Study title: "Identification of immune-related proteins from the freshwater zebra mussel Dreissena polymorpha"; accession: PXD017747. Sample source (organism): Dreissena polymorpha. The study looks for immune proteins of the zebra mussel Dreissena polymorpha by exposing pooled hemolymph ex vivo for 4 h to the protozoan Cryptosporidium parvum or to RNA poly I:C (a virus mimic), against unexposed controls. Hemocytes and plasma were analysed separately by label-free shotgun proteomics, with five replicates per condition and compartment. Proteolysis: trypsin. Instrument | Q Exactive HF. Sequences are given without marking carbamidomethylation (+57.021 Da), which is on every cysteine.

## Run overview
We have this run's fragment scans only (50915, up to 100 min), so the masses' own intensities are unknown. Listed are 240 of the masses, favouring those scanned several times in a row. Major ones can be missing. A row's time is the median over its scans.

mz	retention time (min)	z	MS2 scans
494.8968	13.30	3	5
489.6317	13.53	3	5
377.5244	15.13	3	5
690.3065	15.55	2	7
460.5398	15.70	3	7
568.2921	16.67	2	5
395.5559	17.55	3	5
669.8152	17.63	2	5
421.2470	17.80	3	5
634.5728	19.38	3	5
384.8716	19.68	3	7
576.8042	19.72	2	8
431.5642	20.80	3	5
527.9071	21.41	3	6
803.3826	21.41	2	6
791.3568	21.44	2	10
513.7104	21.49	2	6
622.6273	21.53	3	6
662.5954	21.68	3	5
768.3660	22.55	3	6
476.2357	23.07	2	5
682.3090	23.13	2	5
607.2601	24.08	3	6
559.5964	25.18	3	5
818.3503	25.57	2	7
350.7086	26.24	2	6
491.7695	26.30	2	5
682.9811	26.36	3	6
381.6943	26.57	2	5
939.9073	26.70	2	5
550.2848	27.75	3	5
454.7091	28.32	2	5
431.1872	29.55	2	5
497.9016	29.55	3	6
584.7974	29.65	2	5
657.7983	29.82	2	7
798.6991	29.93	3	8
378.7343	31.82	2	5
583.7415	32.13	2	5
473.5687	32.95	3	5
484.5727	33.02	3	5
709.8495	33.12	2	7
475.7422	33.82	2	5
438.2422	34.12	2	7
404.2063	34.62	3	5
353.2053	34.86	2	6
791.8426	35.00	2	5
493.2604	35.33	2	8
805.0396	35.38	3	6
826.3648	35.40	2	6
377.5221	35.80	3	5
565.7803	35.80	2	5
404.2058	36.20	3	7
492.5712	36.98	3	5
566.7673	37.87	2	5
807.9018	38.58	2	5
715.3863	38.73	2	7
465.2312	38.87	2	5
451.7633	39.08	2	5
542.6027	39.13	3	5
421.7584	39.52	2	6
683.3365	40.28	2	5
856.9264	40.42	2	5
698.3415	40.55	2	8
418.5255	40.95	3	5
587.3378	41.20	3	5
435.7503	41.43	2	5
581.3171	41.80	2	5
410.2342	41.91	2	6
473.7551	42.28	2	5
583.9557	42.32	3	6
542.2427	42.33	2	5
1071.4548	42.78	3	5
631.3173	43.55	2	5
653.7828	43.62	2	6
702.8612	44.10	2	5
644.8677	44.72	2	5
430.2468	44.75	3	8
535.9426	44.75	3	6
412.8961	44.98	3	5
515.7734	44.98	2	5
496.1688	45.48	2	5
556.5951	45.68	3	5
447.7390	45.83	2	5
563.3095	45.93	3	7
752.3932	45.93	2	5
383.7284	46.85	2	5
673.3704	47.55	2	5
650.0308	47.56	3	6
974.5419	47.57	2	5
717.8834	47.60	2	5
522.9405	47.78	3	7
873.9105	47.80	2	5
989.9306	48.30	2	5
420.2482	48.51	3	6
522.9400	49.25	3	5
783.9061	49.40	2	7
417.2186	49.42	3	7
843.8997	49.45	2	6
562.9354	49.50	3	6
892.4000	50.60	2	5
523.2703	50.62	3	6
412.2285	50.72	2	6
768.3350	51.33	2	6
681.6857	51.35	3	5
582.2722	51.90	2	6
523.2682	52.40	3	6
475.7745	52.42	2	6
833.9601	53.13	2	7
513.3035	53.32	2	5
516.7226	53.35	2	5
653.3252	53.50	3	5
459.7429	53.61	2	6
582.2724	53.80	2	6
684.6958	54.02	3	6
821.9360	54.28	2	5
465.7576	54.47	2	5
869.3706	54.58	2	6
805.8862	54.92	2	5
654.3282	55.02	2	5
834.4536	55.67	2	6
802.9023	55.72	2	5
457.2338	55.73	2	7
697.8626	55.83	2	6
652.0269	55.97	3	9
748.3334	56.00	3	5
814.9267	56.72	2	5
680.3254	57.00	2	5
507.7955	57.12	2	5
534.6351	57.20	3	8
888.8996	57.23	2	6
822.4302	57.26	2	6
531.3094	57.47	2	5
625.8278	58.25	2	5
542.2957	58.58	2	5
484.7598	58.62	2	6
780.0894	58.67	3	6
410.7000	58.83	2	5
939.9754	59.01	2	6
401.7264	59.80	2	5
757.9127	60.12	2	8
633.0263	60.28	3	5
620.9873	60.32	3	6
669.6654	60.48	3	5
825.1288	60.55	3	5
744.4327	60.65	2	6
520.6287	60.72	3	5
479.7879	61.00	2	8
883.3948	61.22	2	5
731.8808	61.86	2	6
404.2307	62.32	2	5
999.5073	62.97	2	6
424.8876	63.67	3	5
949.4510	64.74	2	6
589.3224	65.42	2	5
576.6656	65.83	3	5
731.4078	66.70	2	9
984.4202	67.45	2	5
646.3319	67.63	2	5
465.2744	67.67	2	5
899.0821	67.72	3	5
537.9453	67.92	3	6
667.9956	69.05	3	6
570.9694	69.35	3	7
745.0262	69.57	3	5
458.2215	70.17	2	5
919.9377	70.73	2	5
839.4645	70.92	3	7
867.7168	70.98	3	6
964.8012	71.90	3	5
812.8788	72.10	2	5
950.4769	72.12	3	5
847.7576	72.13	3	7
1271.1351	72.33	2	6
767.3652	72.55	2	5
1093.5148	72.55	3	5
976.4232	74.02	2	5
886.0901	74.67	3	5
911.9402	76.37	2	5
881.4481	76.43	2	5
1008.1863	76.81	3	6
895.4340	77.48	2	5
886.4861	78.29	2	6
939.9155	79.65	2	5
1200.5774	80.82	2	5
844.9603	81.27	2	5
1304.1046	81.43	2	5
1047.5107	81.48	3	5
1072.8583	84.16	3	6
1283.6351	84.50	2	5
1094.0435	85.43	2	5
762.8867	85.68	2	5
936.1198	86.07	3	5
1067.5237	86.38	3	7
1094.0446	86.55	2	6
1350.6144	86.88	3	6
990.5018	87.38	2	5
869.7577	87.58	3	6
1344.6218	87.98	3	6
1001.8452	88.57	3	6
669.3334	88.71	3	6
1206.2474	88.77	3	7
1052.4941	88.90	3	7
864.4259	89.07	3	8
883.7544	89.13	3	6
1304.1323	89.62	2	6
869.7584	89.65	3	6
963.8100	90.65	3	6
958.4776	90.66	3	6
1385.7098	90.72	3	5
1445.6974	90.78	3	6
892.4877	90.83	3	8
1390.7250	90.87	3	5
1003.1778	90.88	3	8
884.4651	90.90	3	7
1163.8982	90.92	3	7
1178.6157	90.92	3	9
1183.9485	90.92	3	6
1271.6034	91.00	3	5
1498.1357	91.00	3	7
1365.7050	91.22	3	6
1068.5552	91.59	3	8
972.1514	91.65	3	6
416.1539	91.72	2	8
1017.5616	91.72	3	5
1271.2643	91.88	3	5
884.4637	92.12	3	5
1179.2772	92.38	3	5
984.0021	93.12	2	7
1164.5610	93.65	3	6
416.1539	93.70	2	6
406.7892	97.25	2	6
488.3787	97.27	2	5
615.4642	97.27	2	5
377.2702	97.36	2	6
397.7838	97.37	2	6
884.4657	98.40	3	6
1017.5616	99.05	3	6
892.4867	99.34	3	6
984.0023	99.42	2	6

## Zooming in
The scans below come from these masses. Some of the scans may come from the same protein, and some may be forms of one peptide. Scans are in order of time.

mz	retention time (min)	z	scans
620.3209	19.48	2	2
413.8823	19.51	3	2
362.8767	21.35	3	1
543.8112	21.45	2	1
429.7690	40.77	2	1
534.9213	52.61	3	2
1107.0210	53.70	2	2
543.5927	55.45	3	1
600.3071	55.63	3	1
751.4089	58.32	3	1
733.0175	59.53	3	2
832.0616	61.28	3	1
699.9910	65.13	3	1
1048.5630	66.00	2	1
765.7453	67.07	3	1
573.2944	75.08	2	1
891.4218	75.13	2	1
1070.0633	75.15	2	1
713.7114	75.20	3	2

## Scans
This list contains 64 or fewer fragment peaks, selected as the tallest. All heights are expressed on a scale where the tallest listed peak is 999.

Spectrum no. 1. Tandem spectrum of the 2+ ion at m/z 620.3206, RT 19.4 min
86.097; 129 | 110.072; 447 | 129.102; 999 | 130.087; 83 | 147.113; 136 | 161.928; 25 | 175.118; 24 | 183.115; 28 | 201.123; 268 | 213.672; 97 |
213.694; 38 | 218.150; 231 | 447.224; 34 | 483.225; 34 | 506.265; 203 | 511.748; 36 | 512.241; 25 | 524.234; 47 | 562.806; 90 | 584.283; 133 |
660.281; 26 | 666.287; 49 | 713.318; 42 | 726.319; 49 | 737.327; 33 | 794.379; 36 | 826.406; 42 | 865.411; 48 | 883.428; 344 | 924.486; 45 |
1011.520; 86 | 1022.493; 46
Rank 1: DLKGLEHNDAK
ID confidence: near certain
From: C3/C5 convertase (DPMN_149684, A0A9D4J5J2)
Assigned peaks: y1-18 = 129.102, imm H = 110.072, y8 = 883.428, a2 = 201.123, y2 = 218.150, y9(2+) = 506.265, y1 = 147.113, y5 = 584.283, imm L/I = 86.097, y10(2+) = 562.806, y9 = 1011.520, y1-17 = 130.087, y8-18 = 865.411, b9 = 1022.493, y6 = 713.318, y7 = 826.406, b9(2+) = 511.748, y4 = 447.224

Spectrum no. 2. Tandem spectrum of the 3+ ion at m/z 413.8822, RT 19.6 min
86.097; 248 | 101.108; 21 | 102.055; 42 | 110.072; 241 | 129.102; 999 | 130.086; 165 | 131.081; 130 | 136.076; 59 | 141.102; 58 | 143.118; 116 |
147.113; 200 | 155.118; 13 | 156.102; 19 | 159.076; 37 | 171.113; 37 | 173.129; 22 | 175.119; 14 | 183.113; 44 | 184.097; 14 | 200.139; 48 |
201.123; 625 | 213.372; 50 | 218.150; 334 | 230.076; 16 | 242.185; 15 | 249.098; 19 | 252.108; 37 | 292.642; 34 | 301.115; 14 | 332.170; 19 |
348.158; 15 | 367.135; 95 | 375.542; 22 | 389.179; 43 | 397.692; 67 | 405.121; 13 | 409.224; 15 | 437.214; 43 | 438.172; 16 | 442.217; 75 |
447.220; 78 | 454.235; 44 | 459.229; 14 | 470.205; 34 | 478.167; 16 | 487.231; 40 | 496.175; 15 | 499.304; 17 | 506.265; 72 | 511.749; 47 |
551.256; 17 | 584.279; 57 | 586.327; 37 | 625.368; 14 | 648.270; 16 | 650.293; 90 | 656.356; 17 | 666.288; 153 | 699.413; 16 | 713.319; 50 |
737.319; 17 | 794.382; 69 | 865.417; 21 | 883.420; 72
Same neutral mass as scan 1, in a different charge state and at about the same time. The peaks in common include that scan's b9(2+), y1, y2, y4, y5, y6, y8 and y9(2+).
Rank 1: DLKGLEHNDAK
ID confidence: near certain
From: C3/C5 convertase (DPMN_149684, A0A9D4J5J2)
Assigned peaks: y1-18 = 129.102, a2 = 201.123, y2 = 218.150, imm L/I = 86.097, imm H = 110.072, y1 = 147.113, y1-17 = 130.086, int(GL-28) = 143.118, int(HND) = 367.135, y4 = 447.220, y8(2+) = 442.217, y8 = 883.420, y9(2+) = 506.265, y5 = 584.279, y6 = 713.319, y2-18 = 200.139, b9(2+) = 511.749, b8(2+) = 454.235, int(GLEH) = 437.214, imm E = 102.055, int(HN) = 252.108, int(GL) = 171.113, y5(2+) = 292.642, y10(3+) = 375.542, y8-18 = 865.417, imm K = 101.108, b6 = 656.356, int(HNDA) = 438.172, int(ND) = 230.076, int(LK) = 242.185, y6-18(2+) = 348.158, int(EHND) = 496.175, int(NDA) = 301.115

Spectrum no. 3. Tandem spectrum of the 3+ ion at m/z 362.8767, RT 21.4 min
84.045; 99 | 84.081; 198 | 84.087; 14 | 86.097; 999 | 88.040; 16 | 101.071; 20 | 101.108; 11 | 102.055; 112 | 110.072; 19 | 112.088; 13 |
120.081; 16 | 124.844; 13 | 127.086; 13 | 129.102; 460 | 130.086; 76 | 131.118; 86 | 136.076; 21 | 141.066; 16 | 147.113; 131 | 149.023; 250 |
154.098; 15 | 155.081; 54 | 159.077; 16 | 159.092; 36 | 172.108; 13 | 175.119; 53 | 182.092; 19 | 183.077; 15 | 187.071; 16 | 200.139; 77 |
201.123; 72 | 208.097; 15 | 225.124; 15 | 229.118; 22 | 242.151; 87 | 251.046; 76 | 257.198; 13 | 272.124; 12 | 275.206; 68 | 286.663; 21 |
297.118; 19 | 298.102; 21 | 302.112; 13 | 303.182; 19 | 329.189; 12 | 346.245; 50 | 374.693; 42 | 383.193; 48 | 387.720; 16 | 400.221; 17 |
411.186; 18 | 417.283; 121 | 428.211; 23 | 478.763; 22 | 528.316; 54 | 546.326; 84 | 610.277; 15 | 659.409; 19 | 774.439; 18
Rank 1: IQADIEAAKK
ID confidence: near certain
From: Arp2/3 complex 34 kDa subunit (DPMN_062582, A0A9D4C9Z3)
Assigned peaks: imm L/I = 86.097, y1-18 = 129.102, imm K-17 = 84.081, y1 = 147.113, y4 = 417.283, imm E = 102.055, imm E-18 = 84.045, b2 = 242.151, y5 = 546.326, int(AK) = 200.139, y1-17 = 130.086, int(DI-28) = 201.123, y2 = 275.206, y5-18 = 528.316, y3 = 346.245, b4 = 428.211, int(DI) = 229.118, imm Q = 101.071, y6 = 659.409, b4-17 = 411.186, y7 = 774.439, a4 = 400.221, int(AD-28) = 159.077, y7(2+) = 387.720, int(AD) = 187.071, imm D = 88.040, b2-17 = 225.124, y2-18 = 257.198, int(EAA) = 272.124, imm K = 101.108

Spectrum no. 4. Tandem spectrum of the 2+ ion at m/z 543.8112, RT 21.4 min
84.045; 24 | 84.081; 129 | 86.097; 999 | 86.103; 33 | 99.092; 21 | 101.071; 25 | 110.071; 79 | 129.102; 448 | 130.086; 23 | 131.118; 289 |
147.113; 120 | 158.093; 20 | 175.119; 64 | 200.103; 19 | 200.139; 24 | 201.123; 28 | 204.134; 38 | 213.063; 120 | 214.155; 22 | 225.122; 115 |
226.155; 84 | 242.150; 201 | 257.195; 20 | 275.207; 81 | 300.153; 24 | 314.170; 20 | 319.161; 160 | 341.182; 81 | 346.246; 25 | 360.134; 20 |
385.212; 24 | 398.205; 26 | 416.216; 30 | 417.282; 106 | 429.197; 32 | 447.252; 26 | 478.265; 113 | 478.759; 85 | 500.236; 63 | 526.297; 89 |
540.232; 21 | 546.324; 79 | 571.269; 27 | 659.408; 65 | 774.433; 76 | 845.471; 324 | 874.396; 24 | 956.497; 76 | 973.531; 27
Same neutral mass as scan 3, in a different charge state and at about the same time. Shared peaks include scan 3's b2, y1, y2, y3, y4, y5, y6 and y7.
Rank 1: IQADIEAAKK
ID confidence: near certain
From: Arp2/3 complex 34 kDa subunit (DPMN_062582, A0A9D4C9Z3)
Assigned peaks: imm L/I = 86.097, y1-18 = 129.102, y8 = 845.471, b2 = 242.150, imm K-17 = 84.081, y1 = 147.113, b2-17 = 225.122, y9-18(2+) = 478.265, y4 = 417.282, y9-17(2+) = 478.759, y2 = 275.207, y5 = 546.324, y9-17 = 956.497, y7 = 774.433, y6 = 659.408, int(ADIE) = 429.197, y9 = 973.531, y3 = 346.246, imm Q = 101.071, int(ADI) = 300.153, imm E-18 = 84.045, int(AK) = 200.139, y1-17 = 130.086, a2 = 214.155, int(IEA) = 314.170, y2-18 = 257.195, int(QA) = 200.103

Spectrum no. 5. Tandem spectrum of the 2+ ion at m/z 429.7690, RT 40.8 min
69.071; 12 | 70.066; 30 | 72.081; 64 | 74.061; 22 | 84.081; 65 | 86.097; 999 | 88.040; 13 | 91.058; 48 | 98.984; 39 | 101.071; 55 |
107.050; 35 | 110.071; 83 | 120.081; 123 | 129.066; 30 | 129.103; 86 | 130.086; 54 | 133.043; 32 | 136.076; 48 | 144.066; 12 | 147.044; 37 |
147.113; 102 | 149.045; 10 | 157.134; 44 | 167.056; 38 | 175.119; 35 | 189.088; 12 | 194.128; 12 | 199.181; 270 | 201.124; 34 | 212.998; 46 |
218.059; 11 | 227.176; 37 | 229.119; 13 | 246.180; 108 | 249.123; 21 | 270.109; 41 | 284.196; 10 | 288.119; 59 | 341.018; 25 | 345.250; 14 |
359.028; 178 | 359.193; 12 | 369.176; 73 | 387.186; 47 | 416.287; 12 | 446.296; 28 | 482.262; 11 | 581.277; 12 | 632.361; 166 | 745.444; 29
Rank 1: LLGETVVK
ID confidence: near certain
From: Glycerol-3-phosphate dehydrogenase [NAD(+)] (DPMN_078870, A0A9D3YR99)
Assigned peaks: imm L/I = 86.097, a2 = 199.181, y6 = 632.361, y2 = 246.180, y1 = 147.113, y1-18 = 129.103, imm K-17 = 84.081, imm V = 72.081, int(GET) = 288.119, y1-17 = 130.086, int(GETV) = 387.186, int(GET-18) = 270.109, b2 = 227.176, int(TV) = 201.124, y7 = 745.444, y4 = 446.296, imm T = 74.061, y3 = 345.250, b3 = 284.196

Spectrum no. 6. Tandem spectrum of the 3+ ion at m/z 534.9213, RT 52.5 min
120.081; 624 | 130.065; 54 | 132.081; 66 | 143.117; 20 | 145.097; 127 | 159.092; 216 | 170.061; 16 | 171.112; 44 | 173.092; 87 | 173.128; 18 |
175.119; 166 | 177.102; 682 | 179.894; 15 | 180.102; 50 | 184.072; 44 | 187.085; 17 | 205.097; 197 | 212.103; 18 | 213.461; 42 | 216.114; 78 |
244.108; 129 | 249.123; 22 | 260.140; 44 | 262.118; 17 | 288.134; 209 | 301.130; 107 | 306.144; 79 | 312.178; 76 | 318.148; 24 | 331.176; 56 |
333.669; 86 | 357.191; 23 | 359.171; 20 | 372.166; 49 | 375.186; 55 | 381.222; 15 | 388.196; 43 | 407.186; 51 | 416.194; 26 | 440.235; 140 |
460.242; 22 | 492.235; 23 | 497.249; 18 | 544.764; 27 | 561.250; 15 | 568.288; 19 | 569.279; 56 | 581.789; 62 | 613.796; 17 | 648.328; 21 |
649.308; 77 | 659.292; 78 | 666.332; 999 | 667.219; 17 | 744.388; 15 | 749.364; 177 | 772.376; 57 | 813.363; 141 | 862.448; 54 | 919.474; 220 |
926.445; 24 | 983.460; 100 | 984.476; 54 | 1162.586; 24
Rank 1: GFTAGWGLM[Oxidation]PEQHR
ID confidence: near certain
From: C3/C5 convertase (DPMN_149684, A0A9D4J5J2)
Assigned peaks: y5 = 666.332, a2 = 177.102, imm F = 120.081, y8-64 = 919.474, imm W = 159.092, b3-18 = 288.134, b2 = 205.097, y6-64 = 749.364, y1 = 175.119, y6 = 813.363, y3 = 440.235, int(GW) = 244.108, int(TA-28) = 145.097, int(GWG) = 301.130, y8 = 983.460, int(TA) = 173.092, y5(2+) = 333.669, b3 = 306.144, b7-18 = 659.292, int(GW-28) = 216.114, y11(2+) = 649.308, y2 = 312.178, y10-64(2+) = 581.789, b8-18 = 772.376, y4 = 569.279, y6-64(2+) = 375.186, y7-64 = 862.448, y6(2+) = 407.186, int(AGWG) = 372.166, int(GL) = 171.112, b5-18 = 416.194, int(GLM[Oxidation]) = 318.148, y7 = 926.445, y8(2+) = 492.235, int(WGL) = 357.191, int(FT) = 249.123, y8-64(2+) = 460.242, y5-18 = 648.328, b4-18 = 359.171, int(GL-28) = 143.117, y10(2+) = 613.796, b2-18 = 187.085

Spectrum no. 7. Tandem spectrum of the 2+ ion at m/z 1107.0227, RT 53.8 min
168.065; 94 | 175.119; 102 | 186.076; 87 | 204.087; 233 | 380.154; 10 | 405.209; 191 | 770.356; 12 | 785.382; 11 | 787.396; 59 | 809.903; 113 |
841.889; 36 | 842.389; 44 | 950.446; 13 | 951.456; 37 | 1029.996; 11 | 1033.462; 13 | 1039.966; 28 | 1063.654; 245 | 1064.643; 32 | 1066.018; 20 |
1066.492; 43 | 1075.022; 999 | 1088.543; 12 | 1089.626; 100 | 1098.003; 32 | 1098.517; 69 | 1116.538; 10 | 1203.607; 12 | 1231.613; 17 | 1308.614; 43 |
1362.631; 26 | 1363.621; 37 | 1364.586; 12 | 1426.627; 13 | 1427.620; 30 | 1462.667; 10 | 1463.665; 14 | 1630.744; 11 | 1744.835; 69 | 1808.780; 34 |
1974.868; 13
Rank 1: SIQSDRVCGLM[Oxidation]YPGLDTER
ID confidence: very likely
From: C3/C5 convertase (DPMN_149684, A0A9D4J5J2)
Assigned peaks: y3 = 405.209, y14-64(2+) = 809.903, y1 = 175.119, p-17(2+) = 1098.517, y7 = 787.396, y14(2+) M+1 = 842.389, y12-64 = 1363.621, y14(2+) = 841.889, p-18(2+) = 1098.003, y12 = 1427.620, b12-64 = 1362.631, b12 = 1426.627, y8 = 950.446, y7-17 = 770.356, a10 = 1088.543, b10 = 1116.538

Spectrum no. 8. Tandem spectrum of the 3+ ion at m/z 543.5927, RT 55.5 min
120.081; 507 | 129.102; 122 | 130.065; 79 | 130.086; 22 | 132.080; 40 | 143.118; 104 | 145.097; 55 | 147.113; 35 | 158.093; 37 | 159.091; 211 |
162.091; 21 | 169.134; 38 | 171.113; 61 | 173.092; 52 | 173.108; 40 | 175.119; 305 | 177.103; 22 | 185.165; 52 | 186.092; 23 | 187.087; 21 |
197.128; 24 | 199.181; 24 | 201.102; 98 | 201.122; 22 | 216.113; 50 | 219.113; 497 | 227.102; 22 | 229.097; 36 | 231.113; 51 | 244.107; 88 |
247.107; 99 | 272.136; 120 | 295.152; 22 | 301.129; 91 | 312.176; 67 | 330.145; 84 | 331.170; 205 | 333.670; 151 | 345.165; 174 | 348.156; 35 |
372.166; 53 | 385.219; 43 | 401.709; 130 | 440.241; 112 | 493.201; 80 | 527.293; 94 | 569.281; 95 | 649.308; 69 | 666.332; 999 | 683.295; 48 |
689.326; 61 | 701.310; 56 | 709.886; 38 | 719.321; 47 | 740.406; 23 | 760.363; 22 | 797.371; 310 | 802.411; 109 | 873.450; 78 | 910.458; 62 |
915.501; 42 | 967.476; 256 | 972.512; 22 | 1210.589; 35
Against scan 6, the neutral mass is about 26.01 Da heavier. Recurring here: scan 6's y1, y2, y3, y4, y5 and y5(2+).
Rank 1: [Acetyl]-GFTAGWGLMPEQHR
ID confidence: very likely
From: C3/C5 convertase (DPMN_149684, A0A9D4J5J2)
Assigned peaks: y5 = 666.332, imm F = 120.081, a2 = 219.113, y6 = 797.371, y1 = 175.119, y8 = 967.476, imm W = 159.091, y5(2+) = 333.670, y3 = 440.241, int(GL-28) = 143.118, b2 = 247.107, y4 = 569.281, int(GWG) = 301.129, int(GW) = 244.107, b3-18 = 330.145, y5-17 = 649.308, y2 = 312.176, y7 = 910.458, int(GL) = 171.113, b7-18 = 701.310, int(TA-28) = 145.097, int(AGWG) = 372.166, int(TA) = 173.092, int(GW-28) = 216.113, b7 = 719.321, y1-17 = 158.093, b2-18 = 229.097, y10 = 1210.589, b3 = 348.156, y2-17 = 295.152, int(PE) = 227.102

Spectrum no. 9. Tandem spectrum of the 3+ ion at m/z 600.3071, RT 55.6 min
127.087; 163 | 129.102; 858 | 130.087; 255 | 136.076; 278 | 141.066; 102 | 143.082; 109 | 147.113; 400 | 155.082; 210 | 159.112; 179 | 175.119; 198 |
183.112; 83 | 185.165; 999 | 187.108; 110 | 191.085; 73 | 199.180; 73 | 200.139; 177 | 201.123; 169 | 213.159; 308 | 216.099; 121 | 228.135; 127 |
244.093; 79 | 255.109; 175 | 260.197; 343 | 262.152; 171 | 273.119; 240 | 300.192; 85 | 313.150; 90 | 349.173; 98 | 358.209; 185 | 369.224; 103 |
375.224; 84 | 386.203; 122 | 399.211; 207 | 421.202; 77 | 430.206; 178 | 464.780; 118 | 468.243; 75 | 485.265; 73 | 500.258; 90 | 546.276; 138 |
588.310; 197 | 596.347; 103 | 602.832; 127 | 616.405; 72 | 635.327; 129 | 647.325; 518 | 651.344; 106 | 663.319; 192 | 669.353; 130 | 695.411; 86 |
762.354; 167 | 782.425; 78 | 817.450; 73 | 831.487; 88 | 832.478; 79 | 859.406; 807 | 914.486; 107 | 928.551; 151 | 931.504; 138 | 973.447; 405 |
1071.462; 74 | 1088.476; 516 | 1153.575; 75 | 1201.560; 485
Rank 1: IVGTNILDNPDTFHSR
ID confidence: near certain
From: Glycerol-3-phosphate dehydrogenase [NAD(+)] (DPMN_078870, A0A9D3YR99)
Assigned peaks: a2 = 185.165, y7 = 859.406, y5 = 647.325, y9 = 1088.476, y10 = 1201.560, y8 = 973.447, b2 = 213.159, int(GTN) = 273.119, y3 = 399.211, y1 = 175.119, y7(2+) = 430.206, int(NI-28) = 200.139, int(GTN-18) = 255.109, y2 = 262.152, y6 = 762.354, y4 = 546.276, int(NI) = 228.135, int(GTNI) = 386.203, int(TN) = 216.099, y7-18(2+) = 421.202, b5-17 = 468.243

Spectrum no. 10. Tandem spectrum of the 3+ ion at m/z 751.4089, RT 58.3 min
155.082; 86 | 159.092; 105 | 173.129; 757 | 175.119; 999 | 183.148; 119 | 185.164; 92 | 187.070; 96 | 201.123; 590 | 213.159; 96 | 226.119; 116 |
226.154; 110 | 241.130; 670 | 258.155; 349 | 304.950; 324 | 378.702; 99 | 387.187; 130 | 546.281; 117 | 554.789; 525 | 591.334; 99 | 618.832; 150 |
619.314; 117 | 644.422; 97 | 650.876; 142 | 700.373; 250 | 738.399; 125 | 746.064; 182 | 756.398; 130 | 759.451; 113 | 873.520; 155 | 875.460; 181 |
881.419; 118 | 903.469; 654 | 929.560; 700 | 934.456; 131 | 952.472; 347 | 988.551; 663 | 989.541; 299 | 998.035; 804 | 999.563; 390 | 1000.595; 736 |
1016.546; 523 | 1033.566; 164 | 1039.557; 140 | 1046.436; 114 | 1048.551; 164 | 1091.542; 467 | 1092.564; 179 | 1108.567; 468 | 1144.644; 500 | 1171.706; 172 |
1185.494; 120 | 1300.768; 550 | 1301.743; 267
Rank 1: TRPSLNSFIKPICFPYRR
ID confidence: very likely
From: C3/C5 convertase (DPMN_149684, A0A9D4J5J2)
Assigned peaks: y1 = 175.119, y16(2+) = 998.035, int(SL-28) = 173.129, b2-17 = 241.130, a9 = 988.551, b8 = 903.469, int(SL) = 201.123, y8(2+) = 554.789, b9 = 1016.546, b10 = 1144.644, y8 = 1108.567, y8-17 = 1091.542, b2 = 258.155, y9(2+) = 618.832, b17(2+) = 1039.557, b7 = 756.398, y5 = 738.399, y6-17 = 881.419, y8-17(2+) = 546.281, int(KP) = 226.154, y4 = 591.334, b7(2+) = 378.702

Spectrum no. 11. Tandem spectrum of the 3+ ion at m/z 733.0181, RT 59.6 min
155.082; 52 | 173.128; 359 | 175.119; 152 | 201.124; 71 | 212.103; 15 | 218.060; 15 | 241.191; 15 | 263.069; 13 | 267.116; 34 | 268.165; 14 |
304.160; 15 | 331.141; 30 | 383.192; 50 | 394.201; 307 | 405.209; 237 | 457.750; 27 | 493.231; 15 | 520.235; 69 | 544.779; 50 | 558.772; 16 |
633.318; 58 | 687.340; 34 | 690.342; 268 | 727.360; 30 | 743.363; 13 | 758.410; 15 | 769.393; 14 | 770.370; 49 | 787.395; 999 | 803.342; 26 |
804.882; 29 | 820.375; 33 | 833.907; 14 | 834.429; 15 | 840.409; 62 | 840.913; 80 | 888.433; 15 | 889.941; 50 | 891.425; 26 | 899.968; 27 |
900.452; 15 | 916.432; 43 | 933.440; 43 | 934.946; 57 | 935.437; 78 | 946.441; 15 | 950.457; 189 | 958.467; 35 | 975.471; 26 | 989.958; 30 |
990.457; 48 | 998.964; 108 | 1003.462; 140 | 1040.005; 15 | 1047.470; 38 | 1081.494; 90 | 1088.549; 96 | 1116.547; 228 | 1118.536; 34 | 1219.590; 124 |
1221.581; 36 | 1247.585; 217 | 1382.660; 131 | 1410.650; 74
Against scan 7, the neutral mass is about 16.00 Da lighter. Shared peaks include that scan's b10, y1, y3, y7 and y8. Shifted by that mass, divided by the ion's charge: that scan's b12 to 1410.650, y14(2+) to 833.907.
Rank 1: SIQSDRVCGLMYPGLDTER
ID confidence: near certain
From: C3/C5 convertase (DPMN_149684, A0A9D4J5J2)
Assigned peaks: y7 = 787.395, a2 = 173.128, y7(2+) = 394.201, y6 = 690.342, y3 = 405.209, b10 = 1116.547, b11 = 1247.585, y8 = 950.457, y1 = 175.119, b9 = 1003.462, a12 = 1382.660, a11 = 1219.590, y17(2+) = 998.964, a10 = 1088.549, y9 = 1081.494, b12 = 1410.650, b2 = 201.124, y4 = 520.235, y5 = 633.318, int(PG) = 155.082, int(PGLD) = 383.192, y7-17 = 770.370, y17-17(2+) = 990.457, b6 = 687.340, y17-18(2+) = 989.958, int(CGL) = 331.141, y15(2+) = 891.425, a9 = 975.471, b10(2+) = 558.772, b8 = 946.441, int(CG) = 218.060, y2 = 304.160, b9-18(2+) = 493.231, y14(2+) = 833.907, int(PGL) = 268.165

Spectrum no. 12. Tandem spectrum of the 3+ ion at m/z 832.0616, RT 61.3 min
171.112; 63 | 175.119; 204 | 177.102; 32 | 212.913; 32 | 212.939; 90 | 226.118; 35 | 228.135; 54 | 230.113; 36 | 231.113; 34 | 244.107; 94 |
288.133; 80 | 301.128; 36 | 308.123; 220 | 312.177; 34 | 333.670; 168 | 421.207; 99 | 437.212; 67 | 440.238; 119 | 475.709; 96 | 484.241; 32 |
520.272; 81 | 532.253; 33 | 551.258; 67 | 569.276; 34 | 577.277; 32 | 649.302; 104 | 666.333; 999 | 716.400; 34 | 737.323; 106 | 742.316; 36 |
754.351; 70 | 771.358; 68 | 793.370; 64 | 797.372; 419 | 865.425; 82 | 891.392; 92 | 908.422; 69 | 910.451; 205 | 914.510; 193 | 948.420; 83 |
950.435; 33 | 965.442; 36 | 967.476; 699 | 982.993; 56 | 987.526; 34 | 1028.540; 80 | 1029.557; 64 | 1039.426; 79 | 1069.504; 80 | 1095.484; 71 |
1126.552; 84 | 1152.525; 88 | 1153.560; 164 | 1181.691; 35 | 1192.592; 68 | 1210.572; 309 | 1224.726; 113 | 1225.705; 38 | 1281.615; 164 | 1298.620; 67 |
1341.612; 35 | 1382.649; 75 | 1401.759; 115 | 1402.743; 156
Relative to scan 8, this peptide measures about 865.41 Da heavier. Recurring here: scan 8's y3, y4, y5, y5(2+), y6, y7, y8 and y10.
Rank 1: GLEHNDAK[Carbamyl]GFTAGWGLMPEQHR
ID confidence: very likely
From: C3/C5 convertase (DPMN_149684, A0A9D4J5J2)
Assigned peaks: y5 = 666.333, y8 = 967.476, y6 = 797.372, y10 = 1210.572, y7 = 910.451, y1 = 175.119, y5(2+) = 333.670, y9 = 1153.560, y11 = 1281.615, y3 = 440.238, b7 = 737.323, y5-17 = 649.302, int(GW) = 244.107, b8-17 = 891.392, b9-17 = 948.420, y12 = 1382.649, b10-17 = 1095.484, b8 = 908.422, b4 = 437.212, b5 = 551.258, b2 = 171.112, int(GWG) = 301.128, b9 = 965.442, int(TAG) = 230.113, b13 = 1341.612, y2 = 312.177, y4 = 569.276, y8-17 = 950.435, y9(2+) = 577.277, y8(2+) = 484.241

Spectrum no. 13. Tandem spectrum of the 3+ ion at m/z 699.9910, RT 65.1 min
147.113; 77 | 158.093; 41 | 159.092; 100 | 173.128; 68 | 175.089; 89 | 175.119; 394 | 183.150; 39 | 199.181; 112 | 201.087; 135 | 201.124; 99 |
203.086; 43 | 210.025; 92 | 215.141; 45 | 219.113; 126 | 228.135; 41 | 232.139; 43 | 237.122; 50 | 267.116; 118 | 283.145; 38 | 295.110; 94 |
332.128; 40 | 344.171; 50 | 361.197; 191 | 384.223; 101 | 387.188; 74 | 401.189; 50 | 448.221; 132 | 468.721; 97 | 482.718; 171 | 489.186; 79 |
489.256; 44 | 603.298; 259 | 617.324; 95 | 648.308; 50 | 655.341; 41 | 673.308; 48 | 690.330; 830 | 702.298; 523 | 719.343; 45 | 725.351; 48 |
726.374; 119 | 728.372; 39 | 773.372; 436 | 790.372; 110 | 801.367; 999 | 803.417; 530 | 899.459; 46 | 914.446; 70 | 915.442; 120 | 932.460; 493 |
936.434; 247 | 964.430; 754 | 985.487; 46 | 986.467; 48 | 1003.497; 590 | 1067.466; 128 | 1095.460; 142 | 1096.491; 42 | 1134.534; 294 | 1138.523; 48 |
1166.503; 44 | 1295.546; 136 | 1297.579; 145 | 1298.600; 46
Rank 1: CRGDVGGVYMAELSNQWR
ID confidence: near certain
From: C3/C5 convertase (DPMN_149684, A0A9D4J5J2)
Assigned peaks: b8 = 801.367, y5 = 690.330, b9 = 964.430, y8 = 1003.497, y6 = 803.417, b7 = 702.298, y7 = 932.460, a8 = 773.372, y1 = 175.119, y9 = 1134.534, y4 = 603.298, a9 = 936.434, y2 = 361.197, b9(2+) = 482.718, b10 = 1095.460, b12 = 1295.546, int(AE) = 201.087, int(YM-28) = 267.116, imm W = 159.092, int(LS) = 201.124, int(YM) = 295.110, int(MA-28) = 175.089, b4 = 489.186, y7-18 = 914.446, int(LS-28) = 173.128, b8(2+) = 401.189, y2-17 = 344.171, y8-17 = 986.467, y5-17 = 673.308, y8-18 = 985.487, y3 = 489.256, b11 = 1166.503, int(MA) = 203.086, y1-17 = 158.093, int(MAE) = 332.128

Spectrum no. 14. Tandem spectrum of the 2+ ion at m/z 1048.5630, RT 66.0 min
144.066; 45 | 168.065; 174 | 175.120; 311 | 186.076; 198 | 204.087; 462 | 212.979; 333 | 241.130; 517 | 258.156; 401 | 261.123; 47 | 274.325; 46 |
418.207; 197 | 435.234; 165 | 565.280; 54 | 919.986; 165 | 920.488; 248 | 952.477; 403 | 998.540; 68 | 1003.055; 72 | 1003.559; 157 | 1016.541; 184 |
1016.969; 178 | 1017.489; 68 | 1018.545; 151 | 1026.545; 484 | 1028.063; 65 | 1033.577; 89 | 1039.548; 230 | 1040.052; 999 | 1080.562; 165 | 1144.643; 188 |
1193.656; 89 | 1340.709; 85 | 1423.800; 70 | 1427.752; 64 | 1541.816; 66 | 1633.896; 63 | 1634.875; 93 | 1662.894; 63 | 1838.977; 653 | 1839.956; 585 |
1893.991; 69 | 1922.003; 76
Compared with scan 10, this peptide measures about 156.09 Da lighter. Shared peaks include that scan's b2, b9, b10 and y1. Moved by the same mass, divided by the ion's charge: scan 10's y4 to 435.234 (y3 here), y8 to 952.477 (y7 here), y16(2+) to 919.986 (y15(2+) here).
Rank 1: TRPSLNSFIKPICFPYR
ID confidence: near certain
From: C3/C5 convertase (DPMN_149684, A0A9D4J5J2)
Assigned peaks: p-17(2+) = 1040.052, y15 = 1838.977, b2-17 = 241.130, y7 = 952.477, b2 = 258.156, y1 = 175.120, y15(2+) M+1 = 920.488, p-18(2+) = 1039.548, y3-17 = 418.207, b10 = 1144.643, b9 = 1016.541, y3 = 435.234, y15(2+) = 919.986, y8 = 1080.562, y9 = 1193.656, y10 = 1340.709, b16 = 1922.003, b9-18 = 998.540, y12 = 1541.816, y11 = 1427.752, y4-17 = 565.280, int(PY) = 261.123

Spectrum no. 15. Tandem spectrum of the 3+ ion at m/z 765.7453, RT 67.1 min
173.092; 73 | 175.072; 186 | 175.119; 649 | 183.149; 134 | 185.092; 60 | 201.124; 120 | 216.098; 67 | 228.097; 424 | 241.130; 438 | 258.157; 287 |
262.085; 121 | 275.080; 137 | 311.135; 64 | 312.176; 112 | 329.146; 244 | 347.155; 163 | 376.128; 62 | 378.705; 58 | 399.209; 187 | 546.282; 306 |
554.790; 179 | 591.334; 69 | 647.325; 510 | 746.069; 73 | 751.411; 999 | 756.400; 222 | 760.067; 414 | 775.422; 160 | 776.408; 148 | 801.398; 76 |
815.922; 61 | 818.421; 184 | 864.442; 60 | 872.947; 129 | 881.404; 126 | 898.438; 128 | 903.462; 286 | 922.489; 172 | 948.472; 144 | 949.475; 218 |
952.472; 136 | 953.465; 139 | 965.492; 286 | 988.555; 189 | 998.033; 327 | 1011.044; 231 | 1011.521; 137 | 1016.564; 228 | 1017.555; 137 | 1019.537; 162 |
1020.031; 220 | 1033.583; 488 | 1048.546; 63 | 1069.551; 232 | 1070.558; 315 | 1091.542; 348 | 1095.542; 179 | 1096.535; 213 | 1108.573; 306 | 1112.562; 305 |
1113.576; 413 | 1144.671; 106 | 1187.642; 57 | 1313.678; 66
Against scan 10, the neutral mass is about 43.01 Da heavier. Recurring here: that scan's b7, b7(2+), b8, b9, y1, y4, y8 and y8(2+). Moved by the same mass, divided by the ion's charge: that scan's b10 to 1187.642, y16(2+) to 1019.537.
Rank 1: TRPSLNSFIK[Carbamyl]PICFPYRR
ID confidence: very likely
From: C3/C5 convertase (DPMN_149684, A0A9D4J5J2)
Assigned peaks: y1 = 175.119, b2-17 = 241.130, p-17(3+) = 760.067, y8-17 = 1091.542, y8 = 1108.573, y8-17(2+) = 546.282, b2 = 258.157, b8 = 903.462, b9 = 1016.564, b7 = 756.400, y16(2+) M+1 = 1020.031, a9 = 988.555, y8(2+) = 554.790, y16(2+) = 1019.537, y7 = 1011.521, y6 = 898.438, y6-17 = 881.404, y4 = 591.334, b7(2+) = 378.705, b10 = 1187.642

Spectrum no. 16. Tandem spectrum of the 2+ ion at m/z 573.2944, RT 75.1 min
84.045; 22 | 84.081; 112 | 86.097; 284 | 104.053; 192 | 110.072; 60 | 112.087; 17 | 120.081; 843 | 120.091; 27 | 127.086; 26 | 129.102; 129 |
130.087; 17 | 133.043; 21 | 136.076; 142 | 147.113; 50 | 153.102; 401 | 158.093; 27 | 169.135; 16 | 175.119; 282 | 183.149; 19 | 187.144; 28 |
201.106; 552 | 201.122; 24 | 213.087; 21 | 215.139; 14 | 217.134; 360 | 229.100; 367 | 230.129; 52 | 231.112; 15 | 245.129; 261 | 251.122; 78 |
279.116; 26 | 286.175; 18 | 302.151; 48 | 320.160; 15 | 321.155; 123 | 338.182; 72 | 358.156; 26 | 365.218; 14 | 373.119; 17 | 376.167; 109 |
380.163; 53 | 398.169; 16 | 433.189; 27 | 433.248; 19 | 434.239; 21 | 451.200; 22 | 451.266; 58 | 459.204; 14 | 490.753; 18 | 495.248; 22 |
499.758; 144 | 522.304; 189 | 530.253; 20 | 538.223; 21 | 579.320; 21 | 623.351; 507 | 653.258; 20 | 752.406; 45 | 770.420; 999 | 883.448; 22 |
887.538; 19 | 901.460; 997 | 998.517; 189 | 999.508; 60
Rank 1: FPMFTAIYR
ID confidence: near certain
From: Glycerol-3-phosphate dehydrogenase [NAD(+)] (DPMN_078870, A0A9D3YR99)
Assigned peaks: y6 = 770.420, y7 = 901.460, imm F = 120.081, int(PM-28) = 201.106, y5 = 623.351, int(PM) = 229.100, a2 = 217.134, imm L/I = 86.097, y1 = 175.119, b2 = 245.129, imm M = 104.053, y8 = 998.517, y4 = 522.304, y8(2+) = 499.758, imm Y = 136.076, y2-17 = 321.155, b3 = 376.167, int(MF-28) = 251.122, y2 = 338.182, y3 = 451.266, int(MFT) = 380.163, int(FTA-18) = 302.151, y6-18 = 752.406, y1-17 = 158.093, b3-18 = 358.156, int(MF) = 279.116, y7-18 = 883.448, int(MFTA) = 451.200, y3-17 = 434.239, int(FTAI) = 433.248, y8-18(2+) = 490.753, int(TAI) = 286.175, imm R-17 = 112.087, int(FTA) = 320.160

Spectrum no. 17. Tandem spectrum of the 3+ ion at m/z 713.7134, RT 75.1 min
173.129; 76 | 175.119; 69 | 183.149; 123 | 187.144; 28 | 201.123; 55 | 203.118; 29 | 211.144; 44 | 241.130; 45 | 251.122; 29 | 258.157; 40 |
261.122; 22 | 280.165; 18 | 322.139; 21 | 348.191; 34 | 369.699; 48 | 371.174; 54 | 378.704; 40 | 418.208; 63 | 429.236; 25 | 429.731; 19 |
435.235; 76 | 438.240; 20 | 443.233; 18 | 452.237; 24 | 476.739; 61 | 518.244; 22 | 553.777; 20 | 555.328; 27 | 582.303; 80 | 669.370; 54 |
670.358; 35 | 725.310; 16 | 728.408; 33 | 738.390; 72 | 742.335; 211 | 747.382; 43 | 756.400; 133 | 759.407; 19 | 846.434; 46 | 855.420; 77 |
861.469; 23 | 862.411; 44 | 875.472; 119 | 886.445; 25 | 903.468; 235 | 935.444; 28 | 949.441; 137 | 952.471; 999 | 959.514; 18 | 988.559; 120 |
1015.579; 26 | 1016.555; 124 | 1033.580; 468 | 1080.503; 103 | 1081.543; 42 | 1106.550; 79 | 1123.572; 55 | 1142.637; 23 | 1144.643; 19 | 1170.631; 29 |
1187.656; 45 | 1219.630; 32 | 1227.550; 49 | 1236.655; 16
Relative to scan 14, the neutral mass is about 43.01 Da heavier. Shared peaks include scan 14's b2, b9, y1, y3 and y7. Moved by the same mass: that scan's b10 to 1187.656, y8 to 1123.572, y9 to 1236.655.
Rank 1: TRPSLNSFIK[Carbamyl]PICFPYR
ID confidence: very likely
From: C3/C5 convertase (DPMN_149684, A0A9D4J5J2)
Assigned peaks: y7 = 952.471, b8 = 903.468, y5 = 742.335, b7 = 756.400, b9 = 1016.555, int(PI-28) = 183.149, a9 = 988.559, a8 = 875.472, y4 = 582.303, y8-17 = 1106.550, y6 = 855.420, y3 = 435.235, int(SL-28) = 173.129, b7-18 = 738.390, y1 = 175.119, y3-17 = 418.208, y7(2+) = 476.739, y8 = 1123.572, int(SL) = 201.123, b6 = 669.370, int(PIC) = 371.174, b7-18(2+) = 369.699, b10 = 1187.656, b2-17 = 241.130, int(PI) = 211.144, b7(2+) = 378.704, b2 = 258.157, int(SFI) = 348.191, a7 = 728.408, y9-17 = 1219.630, b10-17 = 1170.631, y7-17 = 935.444, b5 = 555.328, b8-17 = 886.445, b8(2+) = 452.237, int(PY) = 261.122, int(PICF) = 518.244, y8-17(2+) = 553.777, b8-18(2+) = 443.233, y5-17 = 725.310, y9 = 1236.655

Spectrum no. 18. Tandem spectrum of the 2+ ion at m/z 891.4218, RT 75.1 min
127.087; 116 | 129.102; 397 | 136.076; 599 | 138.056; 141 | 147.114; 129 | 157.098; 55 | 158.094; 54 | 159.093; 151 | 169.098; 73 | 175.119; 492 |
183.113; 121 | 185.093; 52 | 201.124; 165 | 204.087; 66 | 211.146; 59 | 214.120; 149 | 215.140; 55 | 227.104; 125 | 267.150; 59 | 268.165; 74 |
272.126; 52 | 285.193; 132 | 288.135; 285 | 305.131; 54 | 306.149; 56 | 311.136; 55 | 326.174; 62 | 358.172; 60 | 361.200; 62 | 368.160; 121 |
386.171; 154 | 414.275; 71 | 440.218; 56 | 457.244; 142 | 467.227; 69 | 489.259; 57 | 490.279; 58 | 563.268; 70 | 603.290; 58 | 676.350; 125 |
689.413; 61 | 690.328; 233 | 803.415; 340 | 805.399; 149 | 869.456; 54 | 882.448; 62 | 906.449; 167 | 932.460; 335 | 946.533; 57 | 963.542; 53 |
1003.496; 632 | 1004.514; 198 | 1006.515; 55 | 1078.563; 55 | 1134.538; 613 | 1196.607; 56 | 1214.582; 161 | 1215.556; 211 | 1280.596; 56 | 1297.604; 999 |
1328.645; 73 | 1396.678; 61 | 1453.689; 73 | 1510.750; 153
Relative to scan 13, the neutral mass is about 316.12 Da lighter. The peaks in common include that scan's y1, y2, y3, y5, y6, y7, y8 and y9. Moved by the same mass: scan 13's b7 to 386.171 (b5 here).
Rank 1: GDVGGVYMAELSNQWR
ID confidence: near certain
From: C3/C5 convertase (DPMN_149684, A0A9D4J5J2)
Assigned peaks: y10 = 1297.604, y8 = 1003.496, y9 = 1134.538, imm Y = 136.076, y1 = 175.119, int(VG-28) = 129.102, y6 = 803.415, y7 = 932.460, y5 = 690.328, int(LS) = 201.124, b5 = 386.171, imm W = 159.093, y14(2+) = 805.399, int(VGG) = 214.120, int(LS-18) = 183.113, b5-18 = 368.160, y12 = 1453.689, b6-18 = 467.227, y2 = 361.200, y11 = 1396.678, a5 = 358.172, y3 = 489.259, int(VG) = 157.098, b4-18 = 311.136, y1-17 = 158.094, b3 = 272.126

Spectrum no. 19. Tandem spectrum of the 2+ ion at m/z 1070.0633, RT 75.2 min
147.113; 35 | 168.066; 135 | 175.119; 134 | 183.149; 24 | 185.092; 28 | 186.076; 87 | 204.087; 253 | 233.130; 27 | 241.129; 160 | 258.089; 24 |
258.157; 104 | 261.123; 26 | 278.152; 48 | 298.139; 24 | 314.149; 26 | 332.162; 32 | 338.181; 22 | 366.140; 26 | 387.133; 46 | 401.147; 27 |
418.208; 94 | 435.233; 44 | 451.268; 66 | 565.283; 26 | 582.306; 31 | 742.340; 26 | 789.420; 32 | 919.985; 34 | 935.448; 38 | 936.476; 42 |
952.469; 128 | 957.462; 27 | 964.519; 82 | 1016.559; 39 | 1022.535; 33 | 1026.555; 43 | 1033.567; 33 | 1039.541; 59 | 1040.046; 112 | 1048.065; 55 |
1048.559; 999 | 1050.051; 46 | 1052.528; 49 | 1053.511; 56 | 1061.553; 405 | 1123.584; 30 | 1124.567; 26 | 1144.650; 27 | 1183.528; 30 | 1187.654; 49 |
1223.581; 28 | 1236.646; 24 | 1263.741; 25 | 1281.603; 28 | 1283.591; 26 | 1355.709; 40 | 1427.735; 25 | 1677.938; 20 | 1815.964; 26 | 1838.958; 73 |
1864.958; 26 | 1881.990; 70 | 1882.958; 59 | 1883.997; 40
Same neutral mass as scan 17, at another charge and at about the same time. The peaks in common include scan 17's b10, y1, y3, y4, y5, y7, y8 and y9.
Rank 1: TRPSLNSFIK[Carbamyl]PICFPYR
ID confidence: very likely
From: C3/C5 convertase (DPMN_149684, A0A9D4J5J2)
Assigned peaks: p-17(2+) = 1061.553, b2-17 = 241.129, y1 = 175.119, y7 = 952.469, b2 = 258.157, y3-17 = 418.208, y15 = 1881.990, b10 = 1187.654, y3 = 435.233, b9 = 1016.559, y7-17 = 935.448, y4 = 582.306, y8 = 1123.584, y15-17 = 1864.958, y4-17 = 565.283, y5 = 742.340, y9 = 1236.646, y2 = 338.181

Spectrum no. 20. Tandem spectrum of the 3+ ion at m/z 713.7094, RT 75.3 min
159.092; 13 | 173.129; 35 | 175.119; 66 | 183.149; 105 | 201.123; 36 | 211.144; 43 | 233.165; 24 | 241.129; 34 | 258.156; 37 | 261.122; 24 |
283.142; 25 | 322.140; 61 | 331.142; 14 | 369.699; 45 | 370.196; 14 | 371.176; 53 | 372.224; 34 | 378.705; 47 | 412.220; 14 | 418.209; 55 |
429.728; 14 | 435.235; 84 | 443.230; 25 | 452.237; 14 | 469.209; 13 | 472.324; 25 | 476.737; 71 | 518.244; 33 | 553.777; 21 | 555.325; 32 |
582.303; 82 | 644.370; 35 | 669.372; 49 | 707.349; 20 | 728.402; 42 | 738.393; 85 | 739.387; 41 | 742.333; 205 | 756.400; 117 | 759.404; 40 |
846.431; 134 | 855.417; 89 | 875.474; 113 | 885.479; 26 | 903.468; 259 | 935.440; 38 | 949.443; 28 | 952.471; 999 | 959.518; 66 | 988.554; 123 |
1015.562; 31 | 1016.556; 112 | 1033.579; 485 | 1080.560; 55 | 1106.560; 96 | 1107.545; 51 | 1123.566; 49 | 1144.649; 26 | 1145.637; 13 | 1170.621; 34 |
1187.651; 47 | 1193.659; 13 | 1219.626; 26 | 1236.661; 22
Same neutral mass as scan 19, at another charge and at about the same time. Recurring here: that scan's b10, y1, y3, y4, y5, y7, y8 and y9.
Rank 1: TRPSLNSFIK[Carbamyl]PICFPYR
ID confidence: very likely
From: C3/C5 convertase (DPMN_149684, A0A9D4J5J2)
Assigned peaks: y7 = 952.471, b8 = 903.468, y5 = 742.333, a9 = 988.554, b7 = 756.400, a8 = 875.474, b9 = 1016.556, int(PI-28) = 183.149, y6 = 855.417, b7-18 = 738.393, y3 = 435.235, y4 = 582.303, y7(2+) = 476.737, y1 = 175.119, y3-17 = 418.209, int(PIC) = 371.176, y8 = 1123.566, b6 = 669.372, b10 = 1187.651, b7(2+) = 378.705, b7-18(2+) = 369.699, int(PI) = 211.144, a7 = 728.402, y7-17 = 935.440, b2 = 258.156, int(SL) = 201.123, int(SL-28) = 173.129, b10-17 = 1170.621, b2-17 = 241.129, int(PICF) = 518.244, b5 = 555.325, y9-17 = 1219.626, b8-18(2+) = 443.230, y4-17(2+) = 283.142, int(PY) = 261.122, y9 = 1236.661, y8-17(2+) = 553.777, b8(2+) = 452.237, int(PSLN) = 412.220

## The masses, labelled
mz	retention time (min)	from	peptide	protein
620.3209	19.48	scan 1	DLKGLEHNDAK	C3/C5 convertase (A0A9D4J5J2)
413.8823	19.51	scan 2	DLKGLEHNDAK	C3/C5 convertase (A0A9D4J5J2)
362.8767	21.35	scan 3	IQADIEAAKK	Arp2/3 complex 34 kDa subunit (A0A9D4C9Z3)
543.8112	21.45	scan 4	IQADIEAAKK	Arp2/3 complex 34 kDa subunit (A0A9D4C9Z3)
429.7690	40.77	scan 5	LLGETVVK	Glycerol-3-phosphate dehydrogenase [NAD(+)] (A0A9D3YR99)
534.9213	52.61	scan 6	GFTAGWGLM[Oxidation]PEQHR	C3/C5 convertase (A0A9D4J5J2)
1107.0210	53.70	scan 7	SIQSDRVCGLM[Oxidation]YPGLDTER	C3/C5 convertase (A0A9D4J5J2)
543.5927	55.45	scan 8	[Acetyl]-GFTAGWGLMPEQHR	C3/C5 convertase (A0A9D4J5J2)
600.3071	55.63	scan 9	IVGTNILDNPDTFHSR	Glycerol-3-phosphate dehydrogenase [NAD(+)] (A0A9D3YR99)
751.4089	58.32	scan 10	TRPSLNSFIKPICFPYRR	C3/C5 convertase (A0A9D4J5J2)
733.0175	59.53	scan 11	SIQSDRVCGLMYPGLDTER	C3/C5 convertase (A0A9D4J5J2)
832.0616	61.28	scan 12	GLEHNDAK[Carbamyl]GFTAGWGLMPEQHR	C3/C5 convertase (A0A9D4J5J2)
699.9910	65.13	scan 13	CRGDVGGVYMAELSNQWR	C3/C5 convertase (A0A9D4J5J2)
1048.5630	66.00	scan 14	TRPSLNSFIKPICFPYR	C3/C5 convertase (A0A9D4J5J2)
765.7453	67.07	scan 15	TRPSLNSFIK[Carbamyl]PICFPYRR	C3/C5 convertase (A0A9D4J5J2)
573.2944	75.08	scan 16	FPMFTAIYR	Glycerol-3-phosphate dehydrogenase [NAD(+)] (A0A9D3YR99)
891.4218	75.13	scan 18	GDVGGVYMAELSNQWR	C3/C5 convertase (A0A9D4J5J2)
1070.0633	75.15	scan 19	TRPSLNSFIK[Carbamyl]PICFPYR	C3/C5 convertase (A0A9D4J5J2)
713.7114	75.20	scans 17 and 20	TRPSLNSFIK[Carbamyl]PICFPYR	C3/C5 convertase (A0A9D4J5J2)

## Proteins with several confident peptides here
- Scans 1, 2, 6, 7, 8, 10, 11, 12, 13, 14, 15, 17, 18, 19 and 20: 8 peptides of C3/C5 convertase (DPMN_149684, A0A9D4J5J2). These scans cover residues 512-529, 540-564, 577-595 and 609-626 of its 741 residues.
- Scans 5, 9 and 16: 3 peptides of Glycerol-3-phosphate dehydrogenase [NAD(+)] (DPMN_078870, A0A9D3YR99). These scans cover residues 21-36, 273-280 and 320-328 of its 350 residues.